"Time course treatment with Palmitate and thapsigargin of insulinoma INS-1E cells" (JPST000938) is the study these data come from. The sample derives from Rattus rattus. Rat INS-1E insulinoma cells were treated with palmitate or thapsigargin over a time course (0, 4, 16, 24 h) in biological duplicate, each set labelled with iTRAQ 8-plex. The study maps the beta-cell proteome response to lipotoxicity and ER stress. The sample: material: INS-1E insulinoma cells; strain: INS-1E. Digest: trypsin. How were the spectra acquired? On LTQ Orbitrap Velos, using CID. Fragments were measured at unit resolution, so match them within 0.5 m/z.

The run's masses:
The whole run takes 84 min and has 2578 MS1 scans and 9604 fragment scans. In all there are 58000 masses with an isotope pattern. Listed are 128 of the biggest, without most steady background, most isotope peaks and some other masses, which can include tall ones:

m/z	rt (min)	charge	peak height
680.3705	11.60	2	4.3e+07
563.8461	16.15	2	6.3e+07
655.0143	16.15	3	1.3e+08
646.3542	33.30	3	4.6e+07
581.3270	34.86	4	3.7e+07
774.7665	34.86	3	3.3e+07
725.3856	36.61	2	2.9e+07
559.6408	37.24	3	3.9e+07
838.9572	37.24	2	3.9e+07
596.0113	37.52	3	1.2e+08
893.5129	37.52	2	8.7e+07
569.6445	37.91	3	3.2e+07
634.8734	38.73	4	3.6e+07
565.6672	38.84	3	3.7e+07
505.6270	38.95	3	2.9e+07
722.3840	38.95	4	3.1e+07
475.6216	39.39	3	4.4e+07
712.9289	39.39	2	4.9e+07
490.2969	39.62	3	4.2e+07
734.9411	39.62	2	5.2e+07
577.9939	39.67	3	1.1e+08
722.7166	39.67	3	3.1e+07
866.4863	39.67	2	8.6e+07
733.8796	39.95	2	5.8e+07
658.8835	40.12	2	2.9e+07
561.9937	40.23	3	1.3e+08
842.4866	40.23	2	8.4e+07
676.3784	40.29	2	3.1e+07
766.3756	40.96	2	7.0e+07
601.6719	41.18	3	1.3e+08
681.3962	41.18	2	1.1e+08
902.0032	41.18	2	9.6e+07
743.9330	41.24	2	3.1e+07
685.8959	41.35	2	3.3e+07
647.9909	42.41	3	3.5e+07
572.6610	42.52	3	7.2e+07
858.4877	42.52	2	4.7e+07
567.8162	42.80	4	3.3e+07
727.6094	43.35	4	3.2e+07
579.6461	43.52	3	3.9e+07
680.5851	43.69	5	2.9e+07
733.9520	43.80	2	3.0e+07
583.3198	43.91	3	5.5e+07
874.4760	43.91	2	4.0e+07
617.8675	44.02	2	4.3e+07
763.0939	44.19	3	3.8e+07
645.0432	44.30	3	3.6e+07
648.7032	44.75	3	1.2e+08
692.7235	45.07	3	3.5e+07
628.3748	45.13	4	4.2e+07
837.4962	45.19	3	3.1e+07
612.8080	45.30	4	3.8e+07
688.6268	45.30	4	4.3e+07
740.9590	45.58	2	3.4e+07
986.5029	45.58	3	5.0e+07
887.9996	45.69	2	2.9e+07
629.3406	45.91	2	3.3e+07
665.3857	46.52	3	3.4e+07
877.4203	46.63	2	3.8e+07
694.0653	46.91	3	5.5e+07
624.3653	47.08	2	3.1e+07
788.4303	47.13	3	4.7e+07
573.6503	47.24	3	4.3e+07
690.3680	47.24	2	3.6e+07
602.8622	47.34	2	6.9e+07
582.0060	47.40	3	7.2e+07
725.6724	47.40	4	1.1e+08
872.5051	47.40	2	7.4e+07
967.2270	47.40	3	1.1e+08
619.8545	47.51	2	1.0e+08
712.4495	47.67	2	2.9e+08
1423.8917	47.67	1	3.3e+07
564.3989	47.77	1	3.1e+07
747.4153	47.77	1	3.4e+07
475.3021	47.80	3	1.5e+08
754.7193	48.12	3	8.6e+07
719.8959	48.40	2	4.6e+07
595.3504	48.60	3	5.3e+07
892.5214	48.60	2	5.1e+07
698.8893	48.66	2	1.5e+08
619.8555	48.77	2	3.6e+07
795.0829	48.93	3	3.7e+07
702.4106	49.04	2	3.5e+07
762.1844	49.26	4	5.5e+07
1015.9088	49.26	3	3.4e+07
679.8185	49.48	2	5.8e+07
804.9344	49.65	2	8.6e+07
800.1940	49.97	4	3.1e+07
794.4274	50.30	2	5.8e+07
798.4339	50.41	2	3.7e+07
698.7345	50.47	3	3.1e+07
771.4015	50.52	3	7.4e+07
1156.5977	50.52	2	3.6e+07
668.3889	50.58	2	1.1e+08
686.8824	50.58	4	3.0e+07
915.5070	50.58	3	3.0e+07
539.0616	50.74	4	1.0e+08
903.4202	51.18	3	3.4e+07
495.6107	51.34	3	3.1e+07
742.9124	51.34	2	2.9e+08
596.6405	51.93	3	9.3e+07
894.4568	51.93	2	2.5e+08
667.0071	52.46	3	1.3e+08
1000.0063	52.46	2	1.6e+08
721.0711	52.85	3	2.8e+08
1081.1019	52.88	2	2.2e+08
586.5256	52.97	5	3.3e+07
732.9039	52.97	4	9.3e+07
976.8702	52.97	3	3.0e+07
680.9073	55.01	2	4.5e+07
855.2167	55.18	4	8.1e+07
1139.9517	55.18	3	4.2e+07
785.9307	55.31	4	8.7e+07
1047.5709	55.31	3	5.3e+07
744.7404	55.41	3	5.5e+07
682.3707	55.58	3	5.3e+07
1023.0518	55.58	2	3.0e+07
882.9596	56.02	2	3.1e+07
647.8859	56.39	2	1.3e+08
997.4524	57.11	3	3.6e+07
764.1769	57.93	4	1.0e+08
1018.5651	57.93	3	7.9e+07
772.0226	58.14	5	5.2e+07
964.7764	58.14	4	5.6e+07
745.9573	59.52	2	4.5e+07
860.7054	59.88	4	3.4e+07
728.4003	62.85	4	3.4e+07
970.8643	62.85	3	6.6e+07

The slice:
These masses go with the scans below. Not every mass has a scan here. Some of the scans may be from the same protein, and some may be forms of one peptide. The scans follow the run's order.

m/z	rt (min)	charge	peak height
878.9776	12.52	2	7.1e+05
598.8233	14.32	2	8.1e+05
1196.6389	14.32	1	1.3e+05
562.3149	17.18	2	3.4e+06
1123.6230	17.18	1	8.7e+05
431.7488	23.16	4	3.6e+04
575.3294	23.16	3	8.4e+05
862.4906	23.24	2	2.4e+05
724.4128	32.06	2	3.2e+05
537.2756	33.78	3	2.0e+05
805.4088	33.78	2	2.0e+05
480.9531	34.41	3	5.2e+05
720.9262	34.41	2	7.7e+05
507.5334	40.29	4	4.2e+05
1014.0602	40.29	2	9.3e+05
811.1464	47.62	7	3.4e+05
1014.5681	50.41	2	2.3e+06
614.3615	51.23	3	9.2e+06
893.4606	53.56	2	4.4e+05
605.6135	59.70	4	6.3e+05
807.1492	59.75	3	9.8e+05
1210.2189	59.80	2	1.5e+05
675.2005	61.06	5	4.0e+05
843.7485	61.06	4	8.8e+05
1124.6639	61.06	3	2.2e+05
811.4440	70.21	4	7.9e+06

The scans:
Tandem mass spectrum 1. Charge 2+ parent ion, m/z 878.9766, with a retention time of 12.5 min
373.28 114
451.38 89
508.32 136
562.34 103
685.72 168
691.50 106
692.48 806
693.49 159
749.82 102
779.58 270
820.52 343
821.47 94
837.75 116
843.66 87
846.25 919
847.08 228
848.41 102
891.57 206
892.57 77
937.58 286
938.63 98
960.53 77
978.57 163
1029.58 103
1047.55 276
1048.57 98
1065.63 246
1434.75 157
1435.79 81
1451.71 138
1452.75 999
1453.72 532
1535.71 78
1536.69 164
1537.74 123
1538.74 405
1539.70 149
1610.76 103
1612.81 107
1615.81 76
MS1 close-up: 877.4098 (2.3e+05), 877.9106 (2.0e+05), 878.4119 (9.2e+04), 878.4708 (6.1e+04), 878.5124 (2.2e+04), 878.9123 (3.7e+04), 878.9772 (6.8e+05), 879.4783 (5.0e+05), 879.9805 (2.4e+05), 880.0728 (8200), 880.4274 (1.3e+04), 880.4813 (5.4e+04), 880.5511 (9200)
Putative IDs:
* [Acetyl]-SEEK[iTRAQ8plex]ASSPSGK[iTRAQ8plex]: 99%
From: Threonine--tRNA ligase 1, cytoplasmic (Tars1, Q5XHY5, Rattus norvegicus)
Fragment ions:
373.28 114 unassigned
451.38 89 y1
508.32 136 y2
562.34 103 unassigned
685.72 168 y8²⁺
691.50 106 unassigned
692.48 806 y4
693.49 159 y4 isotope
749.82 102 unassigned
779.58 270 y5
820.52 343 b4
821.47 94 b4 isotope
837.75 116 unassigned
843.66 87 unassigned
846.25 919 unassigned
847.08 228 unassigned
848.41 102 unassigned
891.57 206 b5
892.57 77 b5 isotope
937.58 286 y7
938.63 98 y7 isotope
960.53 77 b6-H2O
978.57 163 b6
1029.58 103 unassigned
1047.55 276 b7-H2O
1048.57 98 unassigned
1065.63 246 b7
1434.75 157 unassigned
1435.79 81 unassigned
1451.71 138 unassigned
1452.75 999 unassigned
1453.72 532 unassigned
1535.71 78 unassigned
1536.69 164 unassigned
1537.74 123 unassigned
1538.74 405 unassigned
1539.70 149 unassigned
1610.76 103 unassigned
1612.81 107 unassigned
1615.81 76 unassigned

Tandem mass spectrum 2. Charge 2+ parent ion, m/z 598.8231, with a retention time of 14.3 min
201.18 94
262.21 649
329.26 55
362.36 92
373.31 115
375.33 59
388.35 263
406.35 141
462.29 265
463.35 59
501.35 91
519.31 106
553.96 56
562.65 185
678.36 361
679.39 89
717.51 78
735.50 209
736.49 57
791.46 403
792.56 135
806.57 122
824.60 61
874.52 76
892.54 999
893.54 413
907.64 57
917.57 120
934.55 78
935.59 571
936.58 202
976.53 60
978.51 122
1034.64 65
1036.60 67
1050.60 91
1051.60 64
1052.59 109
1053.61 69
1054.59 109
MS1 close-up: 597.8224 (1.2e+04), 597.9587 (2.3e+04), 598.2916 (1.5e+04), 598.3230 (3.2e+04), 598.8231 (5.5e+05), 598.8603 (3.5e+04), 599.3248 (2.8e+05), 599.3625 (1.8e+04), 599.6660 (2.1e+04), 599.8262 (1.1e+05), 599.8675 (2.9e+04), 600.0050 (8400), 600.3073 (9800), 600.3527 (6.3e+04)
Putative IDs:
* [iTRAQ8plex]-TISEAESR: 98%
From: Golgi apparatus membrane protein TVP23 homolog (Tvp23b, A6HFC9, Rattus norvegicus)
Fragment ions:
201.18 94 unassigned
262.21 649 y2
329.26 55 unassigned
362.36 92 unassigned
373.31 115 y3-H2O
375.33 59 unassigned
388.35 263 unassigned
406.35 141 b1
462.29 265 y4
463.35 59 y4 isotope
501.35 91 b2-H2O
519.31 106 b2
553.96 56 unassigned
562.65 185 unassigned
678.36 361 y6
679.39 89 y6 isotope
717.51 78 b4-H2O
735.50 209 b4
736.49 57 b4 isotope
791.46 403 y7
792.56 135 y7 isotope
806.57 122 b5
824.60 61 unassigned
874.52 76 unassigned
892.54 999 unassigned
893.54 413 unassigned
907.64 57 a6
917.57 120 b6-H2O
934.55 78 unassigned
935.59 571 b6
936.58 202 b6 isotope
976.53 60 unassigned
978.51 122 unassigned
1034.64 65 unassigned
1036.60 67 unassigned
1050.60 91 unassigned
1051.60 64 unassigned
1052.59 109 unassigned
1053.61 69 unassigned
1054.59 109 unassigned

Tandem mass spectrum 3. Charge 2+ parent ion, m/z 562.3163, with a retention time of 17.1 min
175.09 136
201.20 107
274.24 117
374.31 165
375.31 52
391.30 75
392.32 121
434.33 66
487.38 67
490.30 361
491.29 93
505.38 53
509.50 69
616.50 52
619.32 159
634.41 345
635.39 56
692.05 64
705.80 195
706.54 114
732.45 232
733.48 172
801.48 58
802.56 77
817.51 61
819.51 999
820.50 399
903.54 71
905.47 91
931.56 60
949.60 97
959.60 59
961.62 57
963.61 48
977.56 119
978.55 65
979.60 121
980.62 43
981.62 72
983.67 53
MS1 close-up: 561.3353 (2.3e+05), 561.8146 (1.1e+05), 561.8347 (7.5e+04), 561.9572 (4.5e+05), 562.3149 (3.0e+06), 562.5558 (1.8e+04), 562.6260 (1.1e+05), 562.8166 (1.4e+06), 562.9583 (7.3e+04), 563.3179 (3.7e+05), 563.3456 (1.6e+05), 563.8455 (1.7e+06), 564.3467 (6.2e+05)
Putative IDs:
* [iTRAQ8plex]-SLEVSER: 99%
From: cAMP-dependent protein kinase type II-beta regulatory subunit (Prkar2b, P12369, Rattus norvegicus)
Fragment ions:
175.09 136 y1
201.20 107 unassigned
274.24 117 unassigned
374.31 165 unassigned
375.31 52 unassigned
391.30 75 y3
392.32 121 b1
434.33 66 unassigned
487.38 67 b2-H2O
490.30 361 y4
491.29 93 y4 isotope
505.38 53 b2
509.50 69 unassigned
616.50 52 b3-H2O
619.32 159 y5
634.41 345 b3
635.39 56 b3 isotope
692.05 64 unassigned
705.80 195 unassigned
706.54 114 unassigned
732.45 232 y6
733.48 172 b4
801.48 58 unassigned
802.56 77 b5-H2O
817.51 61 unassigned
819.51 999 unassigned
820.50 399 unassigned
903.54 71 unassigned
905.47 91 unassigned
931.56 60 b6-H2O
949.60 97 b6
959.60 59 unassigned
961.62 57 unassigned
963.61 48 unassigned
977.56 119 unassigned
978.55 65 unassigned
979.60 121 unassigned
980.62 43 unassigned
981.62 72 unassigned
983.67 53 unassigned

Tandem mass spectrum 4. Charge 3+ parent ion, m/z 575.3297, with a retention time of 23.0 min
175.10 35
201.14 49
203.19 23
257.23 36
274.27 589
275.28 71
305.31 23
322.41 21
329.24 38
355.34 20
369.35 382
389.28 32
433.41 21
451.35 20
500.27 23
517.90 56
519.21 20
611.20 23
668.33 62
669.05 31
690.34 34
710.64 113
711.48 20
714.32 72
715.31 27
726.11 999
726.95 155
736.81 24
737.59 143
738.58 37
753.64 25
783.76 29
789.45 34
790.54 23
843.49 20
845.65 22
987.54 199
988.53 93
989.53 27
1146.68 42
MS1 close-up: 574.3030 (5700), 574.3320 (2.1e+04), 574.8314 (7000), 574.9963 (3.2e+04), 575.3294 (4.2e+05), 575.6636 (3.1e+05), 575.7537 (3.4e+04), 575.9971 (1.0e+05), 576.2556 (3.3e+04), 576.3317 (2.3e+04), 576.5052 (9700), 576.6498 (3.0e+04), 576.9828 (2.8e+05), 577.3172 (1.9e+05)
Putative IDs:
* [iTRAQ8plex]-K[iTRAQ8plex]PTVDADDVR: 99%
From: Transcription initiation factor TFIID subunit 9B (Taf9b, Q62880, Rattus norvegicus) (or a close relative)
Fragment ions:
175.10 35 y1
201.14 49 unassigned
203.19 23 unassigned
257.23 36 y2-NH3
274.27 589 y2
275.28 71 unassigned
305.31 23 unassigned
322.41 21 unassigned
329.24 38 unassigned
355.34 20 unassigned
369.35 382 b1²⁺
389.28 32 y3
433.41 21 unassigned
451.35 20 unassigned
500.27 23 unassigned
517.90 56 b4²⁺
519.21 20 unassigned
611.20 23 b6²⁺
668.33 62 unassigned
669.05 31 unassigned
690.34 34 y6
710.64 113 unassigned
711.48 20 unassigned
714.32 72 unassigned
715.31 27 unassigned
726.11 999 b8²⁺
726.95 155 unassigned
736.81 24 unassigned
737.59 143 b1
738.58 37 b1 isotope
753.64 25 unassigned
783.76 29 unassigned
789.45 34 y7
790.54 23 unassigned
843.49 20 unassigned
845.65 22 unassigned
987.54 199 y9
988.53 93 y9 isotope
989.53 27 unassigned
1146.68 42 unassigned

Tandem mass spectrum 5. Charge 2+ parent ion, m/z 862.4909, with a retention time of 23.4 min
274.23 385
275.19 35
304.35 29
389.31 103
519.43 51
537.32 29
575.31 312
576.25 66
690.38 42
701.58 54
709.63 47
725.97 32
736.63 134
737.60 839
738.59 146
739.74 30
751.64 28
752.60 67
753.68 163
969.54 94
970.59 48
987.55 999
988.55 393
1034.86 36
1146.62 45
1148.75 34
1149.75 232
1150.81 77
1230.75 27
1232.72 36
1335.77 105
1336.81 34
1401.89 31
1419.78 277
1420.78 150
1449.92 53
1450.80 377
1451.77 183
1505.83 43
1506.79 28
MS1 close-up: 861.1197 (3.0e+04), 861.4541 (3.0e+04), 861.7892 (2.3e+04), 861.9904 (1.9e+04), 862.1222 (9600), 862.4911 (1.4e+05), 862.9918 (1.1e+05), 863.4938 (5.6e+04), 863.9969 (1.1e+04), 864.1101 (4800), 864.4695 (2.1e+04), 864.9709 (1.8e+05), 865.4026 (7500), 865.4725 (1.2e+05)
Same neutral mass as scan 4, at another charge and at about the same time. The peaks in common include scan 4's b1, b8²⁺, y2, y3, y6 and y9.
Putative IDs:
* [iTRAQ8plex]-K[iTRAQ8plex]PTVDADDVR: 99%
From: Transcription initiation factor TFIID subunit 9B (Taf9b, Q62880, Rattus norvegicus) (or a close relative)
Fragment ions:
274.23 385 y2
275.19 35 unassigned
304.35 29 unassigned
389.31 103 y3
519.43 51 unassigned
537.32 29 unassigned
575.31 312 y5
576.25 66 y5 isotope
690.38 42 y6
701.58 54 unassigned
709.63 47 a1
725.97 32 b8²⁺
736.63 134 unassigned
737.60 839 b1
738.59 146 b1 isotope
739.74 30 unassigned
751.64 28 unassigned
752.60 67 unassigned
753.68 163 unassigned
969.54 94 y9-H2O
970.59 48 y9-H2O isotope
987.55 999 y9
988.55 393 y9 isotope
1034.86 36 b4
1146.62 45 unassigned
1148.75 34 unassigned
1149.75 232 b5
1150.81 77 b5 isotope
1230.75 27 unassigned
1232.72 36 unassigned
1335.77 105 b7
1336.81 34 b7 isotope
1401.89 31 unassigned
1419.78 277 unassigned
1420.78 150 unassigned
1449.92 53 unassigned
1450.80 377 b8
1451.77 183 b8 isotope
1505.83 43 unassigned
1506.79 28 unassigned

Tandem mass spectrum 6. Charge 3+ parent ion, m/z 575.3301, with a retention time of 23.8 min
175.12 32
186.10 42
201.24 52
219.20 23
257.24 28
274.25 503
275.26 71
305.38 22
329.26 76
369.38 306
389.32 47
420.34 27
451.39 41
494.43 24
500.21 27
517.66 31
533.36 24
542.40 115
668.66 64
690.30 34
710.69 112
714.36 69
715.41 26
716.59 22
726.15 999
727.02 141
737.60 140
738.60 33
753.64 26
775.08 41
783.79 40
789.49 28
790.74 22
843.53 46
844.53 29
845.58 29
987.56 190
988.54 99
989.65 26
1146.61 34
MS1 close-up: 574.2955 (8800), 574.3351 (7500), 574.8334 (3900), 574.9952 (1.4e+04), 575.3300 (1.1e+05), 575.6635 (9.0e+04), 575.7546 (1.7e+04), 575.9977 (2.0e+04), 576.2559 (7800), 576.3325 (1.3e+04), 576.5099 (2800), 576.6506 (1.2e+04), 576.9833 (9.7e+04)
Same precursor as scan 4. The peaks in common include scan 4's b1²⁺, b8²⁺, y1, y2, y3, y6, y7 and y9.
Putative IDs:
* [iTRAQ8plex]-K[iTRAQ8plex]PTVDADDVR: 99%
From: Transcription initiation factor TFIID subunit 9B (Taf9b, Q62880, Rattus norvegicus) (or a close relative)
Fragment ions:
175.12 32 y1
186.10 42 unassigned
201.24 52 unassigned
219.20 23 unassigned
257.24 28 y2-NH3
274.25 503 y2
275.26 71 unassigned
305.38 22 unassigned
329.26 76 unassigned
369.38 306 b1²⁺
389.32 47 y3
420.34 27 unassigned
451.39 41 unassigned
494.43 24 y9²⁺
500.21 27 unassigned
517.66 31 unassigned
533.36 24 unassigned
542.40 115 unassigned
668.66 64 b7²⁺
690.30 34 y6
710.69 112 unassigned
714.36 69 unassigned
715.41 26 unassigned
716.59 22 unassigned
726.15 999 b8²⁺
727.02 141 unassigned
737.60 140 b1
738.60 33 b1 isotope
753.64 26 unassigned
775.08 41 unassigned
783.79 40 unassigned
789.49 28 y7
790.74 22 unassigned
843.53 46 unassigned
844.53 29 unassigned
845.58 29 unassigned
987.56 190 y9
988.54 99 y9 isotope
989.65 26 unassigned
1146.61 34 unassigned

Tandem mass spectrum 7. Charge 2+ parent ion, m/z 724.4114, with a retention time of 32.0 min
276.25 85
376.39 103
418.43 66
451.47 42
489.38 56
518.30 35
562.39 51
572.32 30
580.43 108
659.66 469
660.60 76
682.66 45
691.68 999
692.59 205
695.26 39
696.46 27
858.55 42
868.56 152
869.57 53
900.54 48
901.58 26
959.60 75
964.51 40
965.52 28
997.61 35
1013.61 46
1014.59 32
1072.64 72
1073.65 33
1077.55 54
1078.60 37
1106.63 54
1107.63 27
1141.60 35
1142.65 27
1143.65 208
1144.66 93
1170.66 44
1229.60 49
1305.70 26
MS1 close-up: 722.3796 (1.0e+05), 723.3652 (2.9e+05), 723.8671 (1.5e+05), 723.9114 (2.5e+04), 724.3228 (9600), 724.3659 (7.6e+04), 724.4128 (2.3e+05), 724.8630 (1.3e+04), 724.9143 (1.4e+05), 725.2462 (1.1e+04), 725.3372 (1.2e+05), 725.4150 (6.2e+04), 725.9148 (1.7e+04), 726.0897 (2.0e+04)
Putative IDs:
* [iTRAQ8plex]-ALTYDEK[iTRAQ8plex]: 99%
From: Tubulin-specific chaperone D (Tbcd, A0A8I5ZJB6, Rattus norvegicus)
Fragment ions:
276.25 85 unassigned
376.39 103 b1
418.43 66 unassigned
451.47 42 y1
489.38 56 b2
518.30 35 unassigned
562.39 51 unassigned
572.32 30 b3-H2O
580.43 108 y2
659.66 469 unassigned
660.60 76 unassigned
682.66 45 unassigned
691.68 999 unassigned
692.59 205 unassigned
695.26 39 unassigned
696.46 27 unassigned
858.55 42 y4
868.56 152 b5
869.57 53 b5 isotope
900.54 48 unassigned
901.58 26 unassigned
959.60 75 y5
964.51 40 unassigned
965.52 28 unassigned
997.61 35 b6
1013.61 46 unassigned
1014.59 32 unassigned
1072.64 72 y6
1073.65 33 y6 isotope
1077.55 54 unassigned
1078.60 37 unassigned
1106.63 54 unassigned
1107.63 27 unassigned
1141.60 35 unassigned
1142.65 27 unassigned
1143.65 208 unassigned
1144.66 93 unassigned
1170.66 44 unassigned
1229.60 49 unassigned
1305.70 26 unassigned

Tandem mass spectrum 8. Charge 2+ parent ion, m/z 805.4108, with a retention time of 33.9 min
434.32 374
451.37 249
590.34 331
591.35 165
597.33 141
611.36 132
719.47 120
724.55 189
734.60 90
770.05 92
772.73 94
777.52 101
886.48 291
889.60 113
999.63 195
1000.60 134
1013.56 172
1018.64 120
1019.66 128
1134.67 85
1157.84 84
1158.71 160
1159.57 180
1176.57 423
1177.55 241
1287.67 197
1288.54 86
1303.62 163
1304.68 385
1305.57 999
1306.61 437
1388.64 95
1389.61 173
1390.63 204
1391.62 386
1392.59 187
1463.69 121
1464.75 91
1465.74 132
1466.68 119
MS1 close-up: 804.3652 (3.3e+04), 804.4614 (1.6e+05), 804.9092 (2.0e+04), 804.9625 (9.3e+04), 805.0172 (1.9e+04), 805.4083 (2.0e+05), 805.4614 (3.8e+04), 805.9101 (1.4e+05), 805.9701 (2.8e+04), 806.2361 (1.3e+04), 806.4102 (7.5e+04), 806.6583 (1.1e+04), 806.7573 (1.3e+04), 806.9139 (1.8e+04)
Putative IDs:
* [iTRAQ8plex]-EYC[Carbamidomethyl]ELC[Carbamidomethyl]K[iTRAQ8plex]: 98%
From: E3 ubiquitin-protein ligase MARCHF6 (Marchf6, F1M1F1, Rattus norvegicus)
Fragment ions:
434.32 374 b1
451.37 249 y1
590.34 331 unassigned
591.35 165 unassigned
597.33 141 b2
611.36 132 y2
719.47 120 unassigned
724.55 189 y3
734.60 90 unassigned
770.05 92 unassigned
772.73 94 unassigned
777.52 101 unassigned
886.48 291 b4
889.60 113 unassigned
999.63 195 b5
1000.60 134 b5 isotope
1013.56 172 y5
1018.64 120 unassigned
1019.66 128 unassigned
1134.67 85 unassigned
1157.84 84 unassigned
1158.71 160 unassigned
1159.57 180 b6
1176.57 423 y6
1177.55 241 y6 isotope
1287.67 197 unassigned
1288.54 86 unassigned
1303.62 163 unassigned
1304.68 385 unassigned
1305.57 999 unassigned
1306.61 437 unassigned
1388.64 95 unassigned
1389.61 173 unassigned
1390.63 204 unassigned
1391.62 386 unassigned
1392.59 187 unassigned
1463.69 121 unassigned
1464.75 91 unassigned
1465.74 132 unassigned
1466.68 119 unassigned

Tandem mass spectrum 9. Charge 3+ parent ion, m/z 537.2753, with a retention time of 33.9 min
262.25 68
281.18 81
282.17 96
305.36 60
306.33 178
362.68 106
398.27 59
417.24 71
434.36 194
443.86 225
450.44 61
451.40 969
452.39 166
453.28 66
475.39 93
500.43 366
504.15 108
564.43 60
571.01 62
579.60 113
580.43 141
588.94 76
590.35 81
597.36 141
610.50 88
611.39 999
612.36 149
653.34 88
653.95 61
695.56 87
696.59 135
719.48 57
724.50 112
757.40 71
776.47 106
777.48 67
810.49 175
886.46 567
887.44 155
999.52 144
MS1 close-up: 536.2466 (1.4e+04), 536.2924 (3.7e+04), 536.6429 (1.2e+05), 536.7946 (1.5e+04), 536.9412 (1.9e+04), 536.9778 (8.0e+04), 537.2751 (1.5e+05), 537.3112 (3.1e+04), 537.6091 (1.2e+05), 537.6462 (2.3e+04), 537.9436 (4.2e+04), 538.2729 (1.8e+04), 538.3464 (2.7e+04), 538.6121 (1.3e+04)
Same neutral mass as scan 8, at another charge and at about the same time. The peaks in common include scan 8's b2, b4, b5, y1, y2 and y3.
Putative IDs:
* [iTRAQ8plex]-EYC[Carbamidomethyl]ELC[Carbamidomethyl]K[iTRAQ8plex]: 99%
From: E3 ubiquitin-protein ligase MARCHF6 (Marchf6, F1M1F1, Rattus norvegicus)
Fragment ions:
262.25 68 unassigned
281.18 81 unassigned
282.17 96 unassigned
305.36 60 unassigned
306.33 178 y2²⁺
362.68 106 y3²⁺
398.27 59 unassigned
417.24 71 unassigned
434.36 194 b1 or y1-NH3
443.86 225 b4²⁺
450.44 61 unassigned
451.40 969 y1
452.39 166 y1 isotope
453.28 66 unassigned
475.39 93 unassigned
500.43 366 b5²⁺
504.15 108 unassigned
564.43 60 unassigned
571.01 62 unassigned
579.60 113 unassigned
580.43 141 unassigned
588.94 76 y6²⁺
590.35 81 unassigned
597.36 141 b2
610.50 88 unassigned
611.39 999 y2
612.36 149 y2 isotope
653.34 88 unassigned
653.95 61 unassigned
695.56 87 unassigned
696.59 135 unassigned
719.48 57 unassigned
724.50 112 y3
757.40 71 b3
776.47 106 unassigned
777.48 67 unassigned
810.49 175 unassigned
886.46 567 b4
887.44 155 b4 isotope
999.52 144 b5

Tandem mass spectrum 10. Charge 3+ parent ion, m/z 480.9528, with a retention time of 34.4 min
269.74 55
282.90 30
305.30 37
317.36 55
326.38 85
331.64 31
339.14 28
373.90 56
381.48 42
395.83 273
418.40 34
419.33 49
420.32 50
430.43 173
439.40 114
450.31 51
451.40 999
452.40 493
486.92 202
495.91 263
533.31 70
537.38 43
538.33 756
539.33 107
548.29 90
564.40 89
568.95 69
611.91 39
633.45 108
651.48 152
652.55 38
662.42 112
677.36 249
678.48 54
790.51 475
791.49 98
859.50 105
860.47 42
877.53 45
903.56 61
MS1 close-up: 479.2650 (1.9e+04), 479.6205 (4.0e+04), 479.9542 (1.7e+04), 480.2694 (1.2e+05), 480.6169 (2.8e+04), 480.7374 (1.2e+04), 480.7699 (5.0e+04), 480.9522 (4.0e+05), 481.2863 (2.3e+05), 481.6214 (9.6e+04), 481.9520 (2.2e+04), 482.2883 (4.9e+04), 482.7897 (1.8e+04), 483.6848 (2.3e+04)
Putative IDs:
* [iTRAQ8plex]-DIEQSIK[iTRAQ8plex]: 90%
From: Annexin A4 (Anxa4, P55260, Rattus norvegicus)
Fragment ions:
269.74 55 unassigned
282.90 30 y2²⁺
305.30 37 unassigned
317.36 55 unassigned
326.38 85 y3²⁺
331.64 31 unassigned
339.14 28 unassigned
373.90 56 unassigned
381.48 42 unassigned
395.83 273 b4²⁺
418.40 34 unassigned
419.33 49 unassigned
420.32 50 b1
430.43 173 b5-H2O²⁺
439.40 114 b5²⁺
450.31 51 unassigned
451.40 999 y1
452.40 493 unassigned
486.92 202 b6-H2O²⁺
495.91 263 b6²⁺
533.31 70 b2
537.38 43 unassigned
538.33 756 unassigned
539.33 107 unassigned
548.29 90 unassigned
564.40 89 y2
568.95 69 unassigned
611.91 39 unassigned
633.45 108 y3-H2O
651.48 152 y3
652.55 38 y3 isotope
662.42 112 b3
677.36 249 unassigned
678.48 54 unassigned
790.51 475 b4
791.49 98 b4 isotope
859.50 105 b5-H2O
860.47 42 unassigned
877.53 45 b5
903.56 61 unassigned

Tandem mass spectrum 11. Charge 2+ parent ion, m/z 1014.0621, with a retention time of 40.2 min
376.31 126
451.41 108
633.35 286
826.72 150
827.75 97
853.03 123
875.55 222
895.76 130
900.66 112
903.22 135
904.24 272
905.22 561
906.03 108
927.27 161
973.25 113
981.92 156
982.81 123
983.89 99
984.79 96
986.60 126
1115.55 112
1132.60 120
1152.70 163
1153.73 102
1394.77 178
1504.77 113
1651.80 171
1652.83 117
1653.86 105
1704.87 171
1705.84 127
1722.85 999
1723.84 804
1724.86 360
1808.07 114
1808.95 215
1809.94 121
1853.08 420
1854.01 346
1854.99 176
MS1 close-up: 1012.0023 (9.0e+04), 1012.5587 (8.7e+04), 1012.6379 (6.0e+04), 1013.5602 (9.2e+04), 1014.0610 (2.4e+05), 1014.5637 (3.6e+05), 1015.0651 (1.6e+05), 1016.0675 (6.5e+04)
Putative IDs:
* [iTRAQ8plex]-ASK[iTRAQ8plex]QELETELDR: 90%
From: Golgin subfamily A member 5 (Golga5, Q3ZU82, Rattus norvegicus)
Fragment ions:
376.31 126 b1
451.41 108 unassigned
633.35 286 y5
826.72 150 y11²⁺
827.75 97 unassigned
853.03 123 unassigned
875.55 222 y7
895.76 130 b3
900.66 112 unassigned
903.22 135 unassigned
904.24 272 unassigned
905.22 561 unassigned
906.03 108 unassigned
927.27 161 b11²⁺
973.25 113 unassigned
981.92 156 unassigned
982.81 123 unassigned
983.89 99 unassigned
984.79 96 unassigned
986.60 126 y8-H2O
1115.55 112 y9-NH3
1132.60 120 y9
1152.70 163 b5
1153.73 102 b5 isotope
1394.77 178 b7
1504.77 113 unassigned
1651.80 171 y11
1652.83 117 y11 isotope
1653.86 105 unassigned
1704.87 171 unassigned
1705.84 127 unassigned
1722.85 999 unassigned
1723.84 804 unassigned
1724.86 360 unassigned
1808.07 114 unassigned
1808.95 215 unassigned
1809.94 121 unassigned
1853.08 420 b11
1854.01 346 b11 isotope
1854.99 176 unassigned

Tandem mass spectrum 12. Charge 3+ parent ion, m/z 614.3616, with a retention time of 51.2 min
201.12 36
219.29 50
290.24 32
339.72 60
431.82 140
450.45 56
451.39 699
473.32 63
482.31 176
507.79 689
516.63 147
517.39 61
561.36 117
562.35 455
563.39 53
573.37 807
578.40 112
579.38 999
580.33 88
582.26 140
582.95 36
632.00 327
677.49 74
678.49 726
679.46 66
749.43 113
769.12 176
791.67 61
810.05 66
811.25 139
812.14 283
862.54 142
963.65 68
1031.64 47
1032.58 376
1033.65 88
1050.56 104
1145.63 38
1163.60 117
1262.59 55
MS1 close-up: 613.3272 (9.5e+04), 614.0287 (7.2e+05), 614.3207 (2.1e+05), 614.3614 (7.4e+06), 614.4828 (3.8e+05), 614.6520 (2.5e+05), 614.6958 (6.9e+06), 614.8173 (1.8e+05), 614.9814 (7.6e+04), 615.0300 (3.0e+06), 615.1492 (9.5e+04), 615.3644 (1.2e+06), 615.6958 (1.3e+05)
Putative IDs:
* [iTRAQ8plex]-SVEEITSLVQK[iTRAQ8plex]: 99%
From: Large ribosomal subunit protein mL43 (Mrpl43, D3ZXF8, Rattus norvegicus)
Fragment ions:
201.12 36 unassigned
219.29 50 unassigned
290.24 32 y2²⁺
339.72 60 y3²⁺
431.82 140 b5²⁺
450.45 56 unassigned
451.39 699 y1
473.32 63 unassigned
482.31 176 b6²⁺
507.79 689 unassigned
516.63 147 unassigned
517.39 61 unassigned
561.36 117 y2-H2O
562.35 455 y2-NH3
563.39 53 y2-NH3 isotope
573.37 807 b8-H2O²⁺
578.40 112 unassigned
579.38 999 y2
580.33 88 y2 isotope
582.26 140 b8²⁺
582.95 36 unassigned
632.00 327 b9²⁺
677.49 74 unassigned
678.49 726 y3
679.46 66 y3 isotope
749.43 113 b4
769.12 176 unassigned
791.67 61 y4
810.05 66 unassigned
811.25 139 unassigned
812.14 283 unassigned
862.54 142 b5
963.65 68 b6
1031.64 47 unassigned
1032.58 376 b7-H2O
1033.65 88 b7-H2O isotope
1050.56 104 b7
1145.63 38 b8-H2O
1163.60 117 b8
1262.59 55 unassigned

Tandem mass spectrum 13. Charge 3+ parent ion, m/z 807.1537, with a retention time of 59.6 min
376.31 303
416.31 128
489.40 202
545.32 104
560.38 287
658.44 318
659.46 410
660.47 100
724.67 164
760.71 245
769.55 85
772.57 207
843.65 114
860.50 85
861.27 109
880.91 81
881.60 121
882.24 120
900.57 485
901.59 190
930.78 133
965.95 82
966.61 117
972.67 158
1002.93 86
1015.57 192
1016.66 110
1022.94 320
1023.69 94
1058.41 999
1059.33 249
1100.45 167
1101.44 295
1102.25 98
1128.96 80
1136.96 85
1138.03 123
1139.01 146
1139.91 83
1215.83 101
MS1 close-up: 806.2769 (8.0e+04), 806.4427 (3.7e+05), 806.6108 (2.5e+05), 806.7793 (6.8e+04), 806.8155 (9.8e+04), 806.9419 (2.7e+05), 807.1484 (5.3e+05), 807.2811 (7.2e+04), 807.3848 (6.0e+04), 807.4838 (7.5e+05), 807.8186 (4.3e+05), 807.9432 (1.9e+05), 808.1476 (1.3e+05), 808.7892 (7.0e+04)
Putative IDs:
* [iTRAQ8plex]-ALAVLAEK[iTRAQ8plex]DLELEQLR: 90%
From: GRIP and coiled-coil domain-containing protein 1 (Gcc1, A6IEA5, Rattus norvegicus)
Fragment ions:
376.31 303 b1
416.31 128 y3
489.40 202 b2
545.32 104 y4
560.38 287 b3
658.44 318 y5
659.46 410 b4
660.47 100 b4 isotope
724.67 164 y9²⁺
760.71 245 b9²⁺
769.55 85 y6-H2O
772.57 207 b5
843.65 114 b6
860.50 85 unassigned
861.27 109 unassigned
880.91 81 unassigned
881.60 121 unassigned
882.24 120 unassigned
900.57 485 y7
901.59 190 y7 isotope
930.78 133 y13²⁺
965.95 82 unassigned
966.61 117 unassigned
972.67 158 b7
1002.93 86 b13²⁺
1015.57 192 y8
1016.66 110 y8 isotope
1022.94 320 y15²⁺
1023.69 94 unassigned
1058.41 999 unassigned
1059.33 249 unassigned
1100.45 167 unassigned
1101.44 295 unassigned
1102.25 98 unassigned
1128.96 80 unassigned
1136.96 85 unassigned
1138.03 123 unassigned
1139.01 146 unassigned
1139.91 83 unassigned
1215.83 101 unassigned

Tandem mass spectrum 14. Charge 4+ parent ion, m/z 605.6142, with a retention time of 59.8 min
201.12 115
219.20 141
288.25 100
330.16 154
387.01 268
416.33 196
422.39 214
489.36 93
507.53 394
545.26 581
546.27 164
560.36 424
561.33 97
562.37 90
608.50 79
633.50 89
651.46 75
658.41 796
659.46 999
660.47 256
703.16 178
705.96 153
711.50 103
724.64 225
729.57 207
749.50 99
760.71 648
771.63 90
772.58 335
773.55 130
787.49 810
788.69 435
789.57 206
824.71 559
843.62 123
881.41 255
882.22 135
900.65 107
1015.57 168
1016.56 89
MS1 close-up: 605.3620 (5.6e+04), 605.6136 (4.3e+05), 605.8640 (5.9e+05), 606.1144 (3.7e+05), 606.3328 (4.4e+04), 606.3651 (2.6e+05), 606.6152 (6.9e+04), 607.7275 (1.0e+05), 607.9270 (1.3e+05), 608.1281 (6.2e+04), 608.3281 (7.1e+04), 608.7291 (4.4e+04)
The same neutral mass as scan 13, at another charge and at about the same time. The peaks in common include that scan's b6, b9²⁺, y3, y4, y5, y7, y8 and y9²⁺.
Putative IDs:
* [iTRAQ8plex]-ALAVLAEK[iTRAQ8plex]DLELEQLR: 99%
From: GRIP and coiled-coil domain-containing protein 1 (Gcc1, A6IEA5, Rattus norvegicus)
Fragment ions:
201.12 115 unassigned
219.20 141 unassigned
288.25 100 y2
330.16 154 unassigned
387.01 268 b5²⁺
416.33 196 y3
422.39 214 b6²⁺
489.36 93 b2
507.53 394 unassigned
545.26 581 y4
546.27 164 y4 isotope
560.36 424 b3
561.33 97 b3 isotope
562.37 90 unassigned
608.50 79 unassigned
633.50 89 unassigned
651.46 75 unassigned
658.41 796 y5
659.46 999 b4
660.47 256 b4 isotope
703.16 178 b8²⁺
705.96 153 unassigned
711.50 103 unassigned
724.64 225 y9²⁺
729.57 207 unassigned
749.50 99 unassigned
760.71 648 b9²⁺
771.63 90 unassigned
772.58 335 b5
773.55 130 b5 isotope
787.49 810 y6
788.69 435 y6 isotope
789.57 206 unassigned
824.71 559 y11²⁺
843.62 123 b6
881.41 255 b11²⁺ or y12²⁺
882.22 135 unassigned
900.65 107 y7
1015.57 168 y8
1016.56 89 y8 isotope

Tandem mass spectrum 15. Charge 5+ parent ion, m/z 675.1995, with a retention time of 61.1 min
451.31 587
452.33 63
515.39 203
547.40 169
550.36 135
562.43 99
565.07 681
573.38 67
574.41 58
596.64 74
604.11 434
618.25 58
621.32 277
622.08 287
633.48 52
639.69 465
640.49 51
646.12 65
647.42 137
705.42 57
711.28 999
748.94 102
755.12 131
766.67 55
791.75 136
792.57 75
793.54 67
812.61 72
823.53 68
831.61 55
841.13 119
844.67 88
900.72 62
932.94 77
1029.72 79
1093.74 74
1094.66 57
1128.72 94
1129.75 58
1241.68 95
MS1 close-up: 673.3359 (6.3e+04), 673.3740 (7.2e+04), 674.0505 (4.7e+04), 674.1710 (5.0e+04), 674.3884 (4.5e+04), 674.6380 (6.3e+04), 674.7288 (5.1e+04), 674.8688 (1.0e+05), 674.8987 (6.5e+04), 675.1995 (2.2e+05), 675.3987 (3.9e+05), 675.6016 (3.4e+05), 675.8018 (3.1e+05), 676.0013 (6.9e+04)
Putative IDs:
* [iTRAQ8plex]-AVLQALEVLPVAPPPEPRPLTAEEVK[iTRAQ8plex]: 90%
From: ATPase family AAA domain-containing protein 2 (Atad2, A0A8I5ZNS1, Rattus norvegicus)
Fragment ions:
451.31 587 y1
452.33 63 y1 isotope
515.39 203 b7²⁺
547.40 169 y7²⁺
550.36 135 y2
562.43 99 unassigned
565.07 681 b8²⁺
573.38 67 unassigned
574.41 58 unassigned
596.64 74 unassigned
604.11 434 unassigned
618.25 58 unassigned
621.32 277 b9²⁺
622.08 287 unassigned
633.48 52 unassigned
639.69 465 unassigned
640.49 51 unassigned
646.12 65 unassigned
647.42 137 unassigned
705.42 57 unassigned
711.28 999 y17³⁺
748.94 102 y18³⁺
755.12 131 b12²⁺
766.67 55 unassigned
791.75 136 unassigned
792.57 75 unassigned
793.54 67 unassigned
812.61 72 unassigned
823.53 68 unassigned
831.61 55 unassigned
841.13 119 unassigned
844.67 88 unassigned
900.72 62 unassigned
932.94 77 unassigned
1029.72 79 b7
1093.74 74 y7
1094.66 57 y7 isotope
1128.72 94 b8
1129.75 58 b8 isotope
1241.68 95 b9

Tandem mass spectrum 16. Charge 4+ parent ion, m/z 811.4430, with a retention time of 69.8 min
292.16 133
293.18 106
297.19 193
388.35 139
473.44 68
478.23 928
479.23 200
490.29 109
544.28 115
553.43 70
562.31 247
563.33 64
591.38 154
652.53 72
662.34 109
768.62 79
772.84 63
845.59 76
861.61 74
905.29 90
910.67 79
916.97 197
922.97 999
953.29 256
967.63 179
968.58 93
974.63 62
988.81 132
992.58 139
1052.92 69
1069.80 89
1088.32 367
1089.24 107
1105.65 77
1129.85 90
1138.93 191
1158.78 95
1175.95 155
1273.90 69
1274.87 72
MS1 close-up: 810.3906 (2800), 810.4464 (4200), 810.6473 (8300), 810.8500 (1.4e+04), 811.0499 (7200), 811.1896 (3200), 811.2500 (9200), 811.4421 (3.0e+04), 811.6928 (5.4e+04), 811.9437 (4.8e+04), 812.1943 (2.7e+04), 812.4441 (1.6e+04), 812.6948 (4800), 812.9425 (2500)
Putative IDs: unidentified

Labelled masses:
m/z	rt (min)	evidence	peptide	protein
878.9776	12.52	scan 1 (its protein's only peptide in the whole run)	[Acetyl]-SEEK[iTRAQ8plex]ASSPSGK[iTRAQ8plex]	Tars1 (rests on one peptide)
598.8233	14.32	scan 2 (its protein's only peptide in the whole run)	[iTRAQ8plex]-TISEAESR	Tvp23b (rests on one peptide)
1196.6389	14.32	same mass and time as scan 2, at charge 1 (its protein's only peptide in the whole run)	[iTRAQ8plex]-TISEAESR	Tvp23b (rests on one peptide)
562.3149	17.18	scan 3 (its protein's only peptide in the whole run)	[iTRAQ8plex]-SLEVSER	Prkar2b (rests on one peptide)
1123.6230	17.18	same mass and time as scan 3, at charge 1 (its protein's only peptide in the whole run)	[iTRAQ8plex]-SLEVSER	Prkar2b (rests on one peptide)
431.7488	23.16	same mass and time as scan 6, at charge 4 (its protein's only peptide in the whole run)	[iTRAQ8plex]-K[iTRAQ8plex]PTVDADDVR	Taf9b (or a close relative) (rests on one peptide)
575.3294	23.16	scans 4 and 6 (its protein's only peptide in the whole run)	[iTRAQ8plex]-K[iTRAQ8plex]PTVDADDVR	Taf9b (or a close relative) (rests on one peptide)
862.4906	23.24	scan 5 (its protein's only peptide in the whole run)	[iTRAQ8plex]-K[iTRAQ8plex]PTVDADDVR	Taf9b (or a close relative) (rests on one peptide)
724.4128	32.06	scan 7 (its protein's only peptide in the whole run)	[iTRAQ8plex]-ALTYDEK[iTRAQ8plex]	Tbcd (rests on one peptide)
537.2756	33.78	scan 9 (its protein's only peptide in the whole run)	[iTRAQ8plex]-EYC[Carbamidomethyl]ELC[Carbamidomethyl]K[iTRAQ8plex]	Marchf6 (rests on one peptide)
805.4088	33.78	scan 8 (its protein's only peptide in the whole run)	[iTRAQ8plex]-EYC[Carbamidomethyl]ELC[Carbamidomethyl]K[iTRAQ8plex]	Marchf6 (rests on one peptide)
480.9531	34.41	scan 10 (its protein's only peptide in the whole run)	[iTRAQ8plex]-DIEQSIK[iTRAQ8plex]	Anxa4 (rests on one peptide)
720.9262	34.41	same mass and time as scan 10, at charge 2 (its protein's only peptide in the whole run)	[iTRAQ8plex]-DIEQSIK[iTRAQ8plex]	Anxa4 (rests on one peptide)
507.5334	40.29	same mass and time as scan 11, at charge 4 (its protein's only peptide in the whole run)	[iTRAQ8plex]-ASK[iTRAQ8plex]QELETELDR	Golga5 (rests on one peptide)
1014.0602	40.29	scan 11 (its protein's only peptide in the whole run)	[iTRAQ8plex]-ASK[iTRAQ8plex]QELETELDR	Golga5 (rests on one peptide)
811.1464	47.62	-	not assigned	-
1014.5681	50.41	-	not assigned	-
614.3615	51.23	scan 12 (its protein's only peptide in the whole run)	[iTRAQ8plex]-SVEEITSLVQK[iTRAQ8plex]	Mrpl43 (rests on one peptide)
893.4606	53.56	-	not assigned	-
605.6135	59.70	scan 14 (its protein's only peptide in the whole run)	[iTRAQ8plex]-ALAVLAEK[iTRAQ8plex]DLELEQLR	Gcc1 (rests on one peptide)
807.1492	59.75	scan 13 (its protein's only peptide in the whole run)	[iTRAQ8plex]-ALAVLAEK[iTRAQ8plex]DLELEQLR	Gcc1 (rests on one peptide)
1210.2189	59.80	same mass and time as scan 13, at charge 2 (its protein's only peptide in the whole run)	[iTRAQ8plex]-ALAVLAEK[iTRAQ8plex]DLELEQLR	Gcc1 (rests on one peptide)
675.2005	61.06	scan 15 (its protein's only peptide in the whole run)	[iTRAQ8plex]-AVLQALEVLPVAPPPEPRPLTAEEVK[iTRAQ8plex]	Atad2 (rests on one peptide)
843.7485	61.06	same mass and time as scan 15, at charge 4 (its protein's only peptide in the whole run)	[iTRAQ8plex]-AVLQALEVLPVAPPPEPRPLTAEEVK[iTRAQ8plex]	Atad2 (rests on one peptide)
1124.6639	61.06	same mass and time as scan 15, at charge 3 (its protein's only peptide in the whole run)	[iTRAQ8plex]-AVLQALEVLPVAPPPEPRPLTAEEVK[iTRAQ8plex]	Atad2 (rests on one peptide)
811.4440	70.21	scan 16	not assigned	-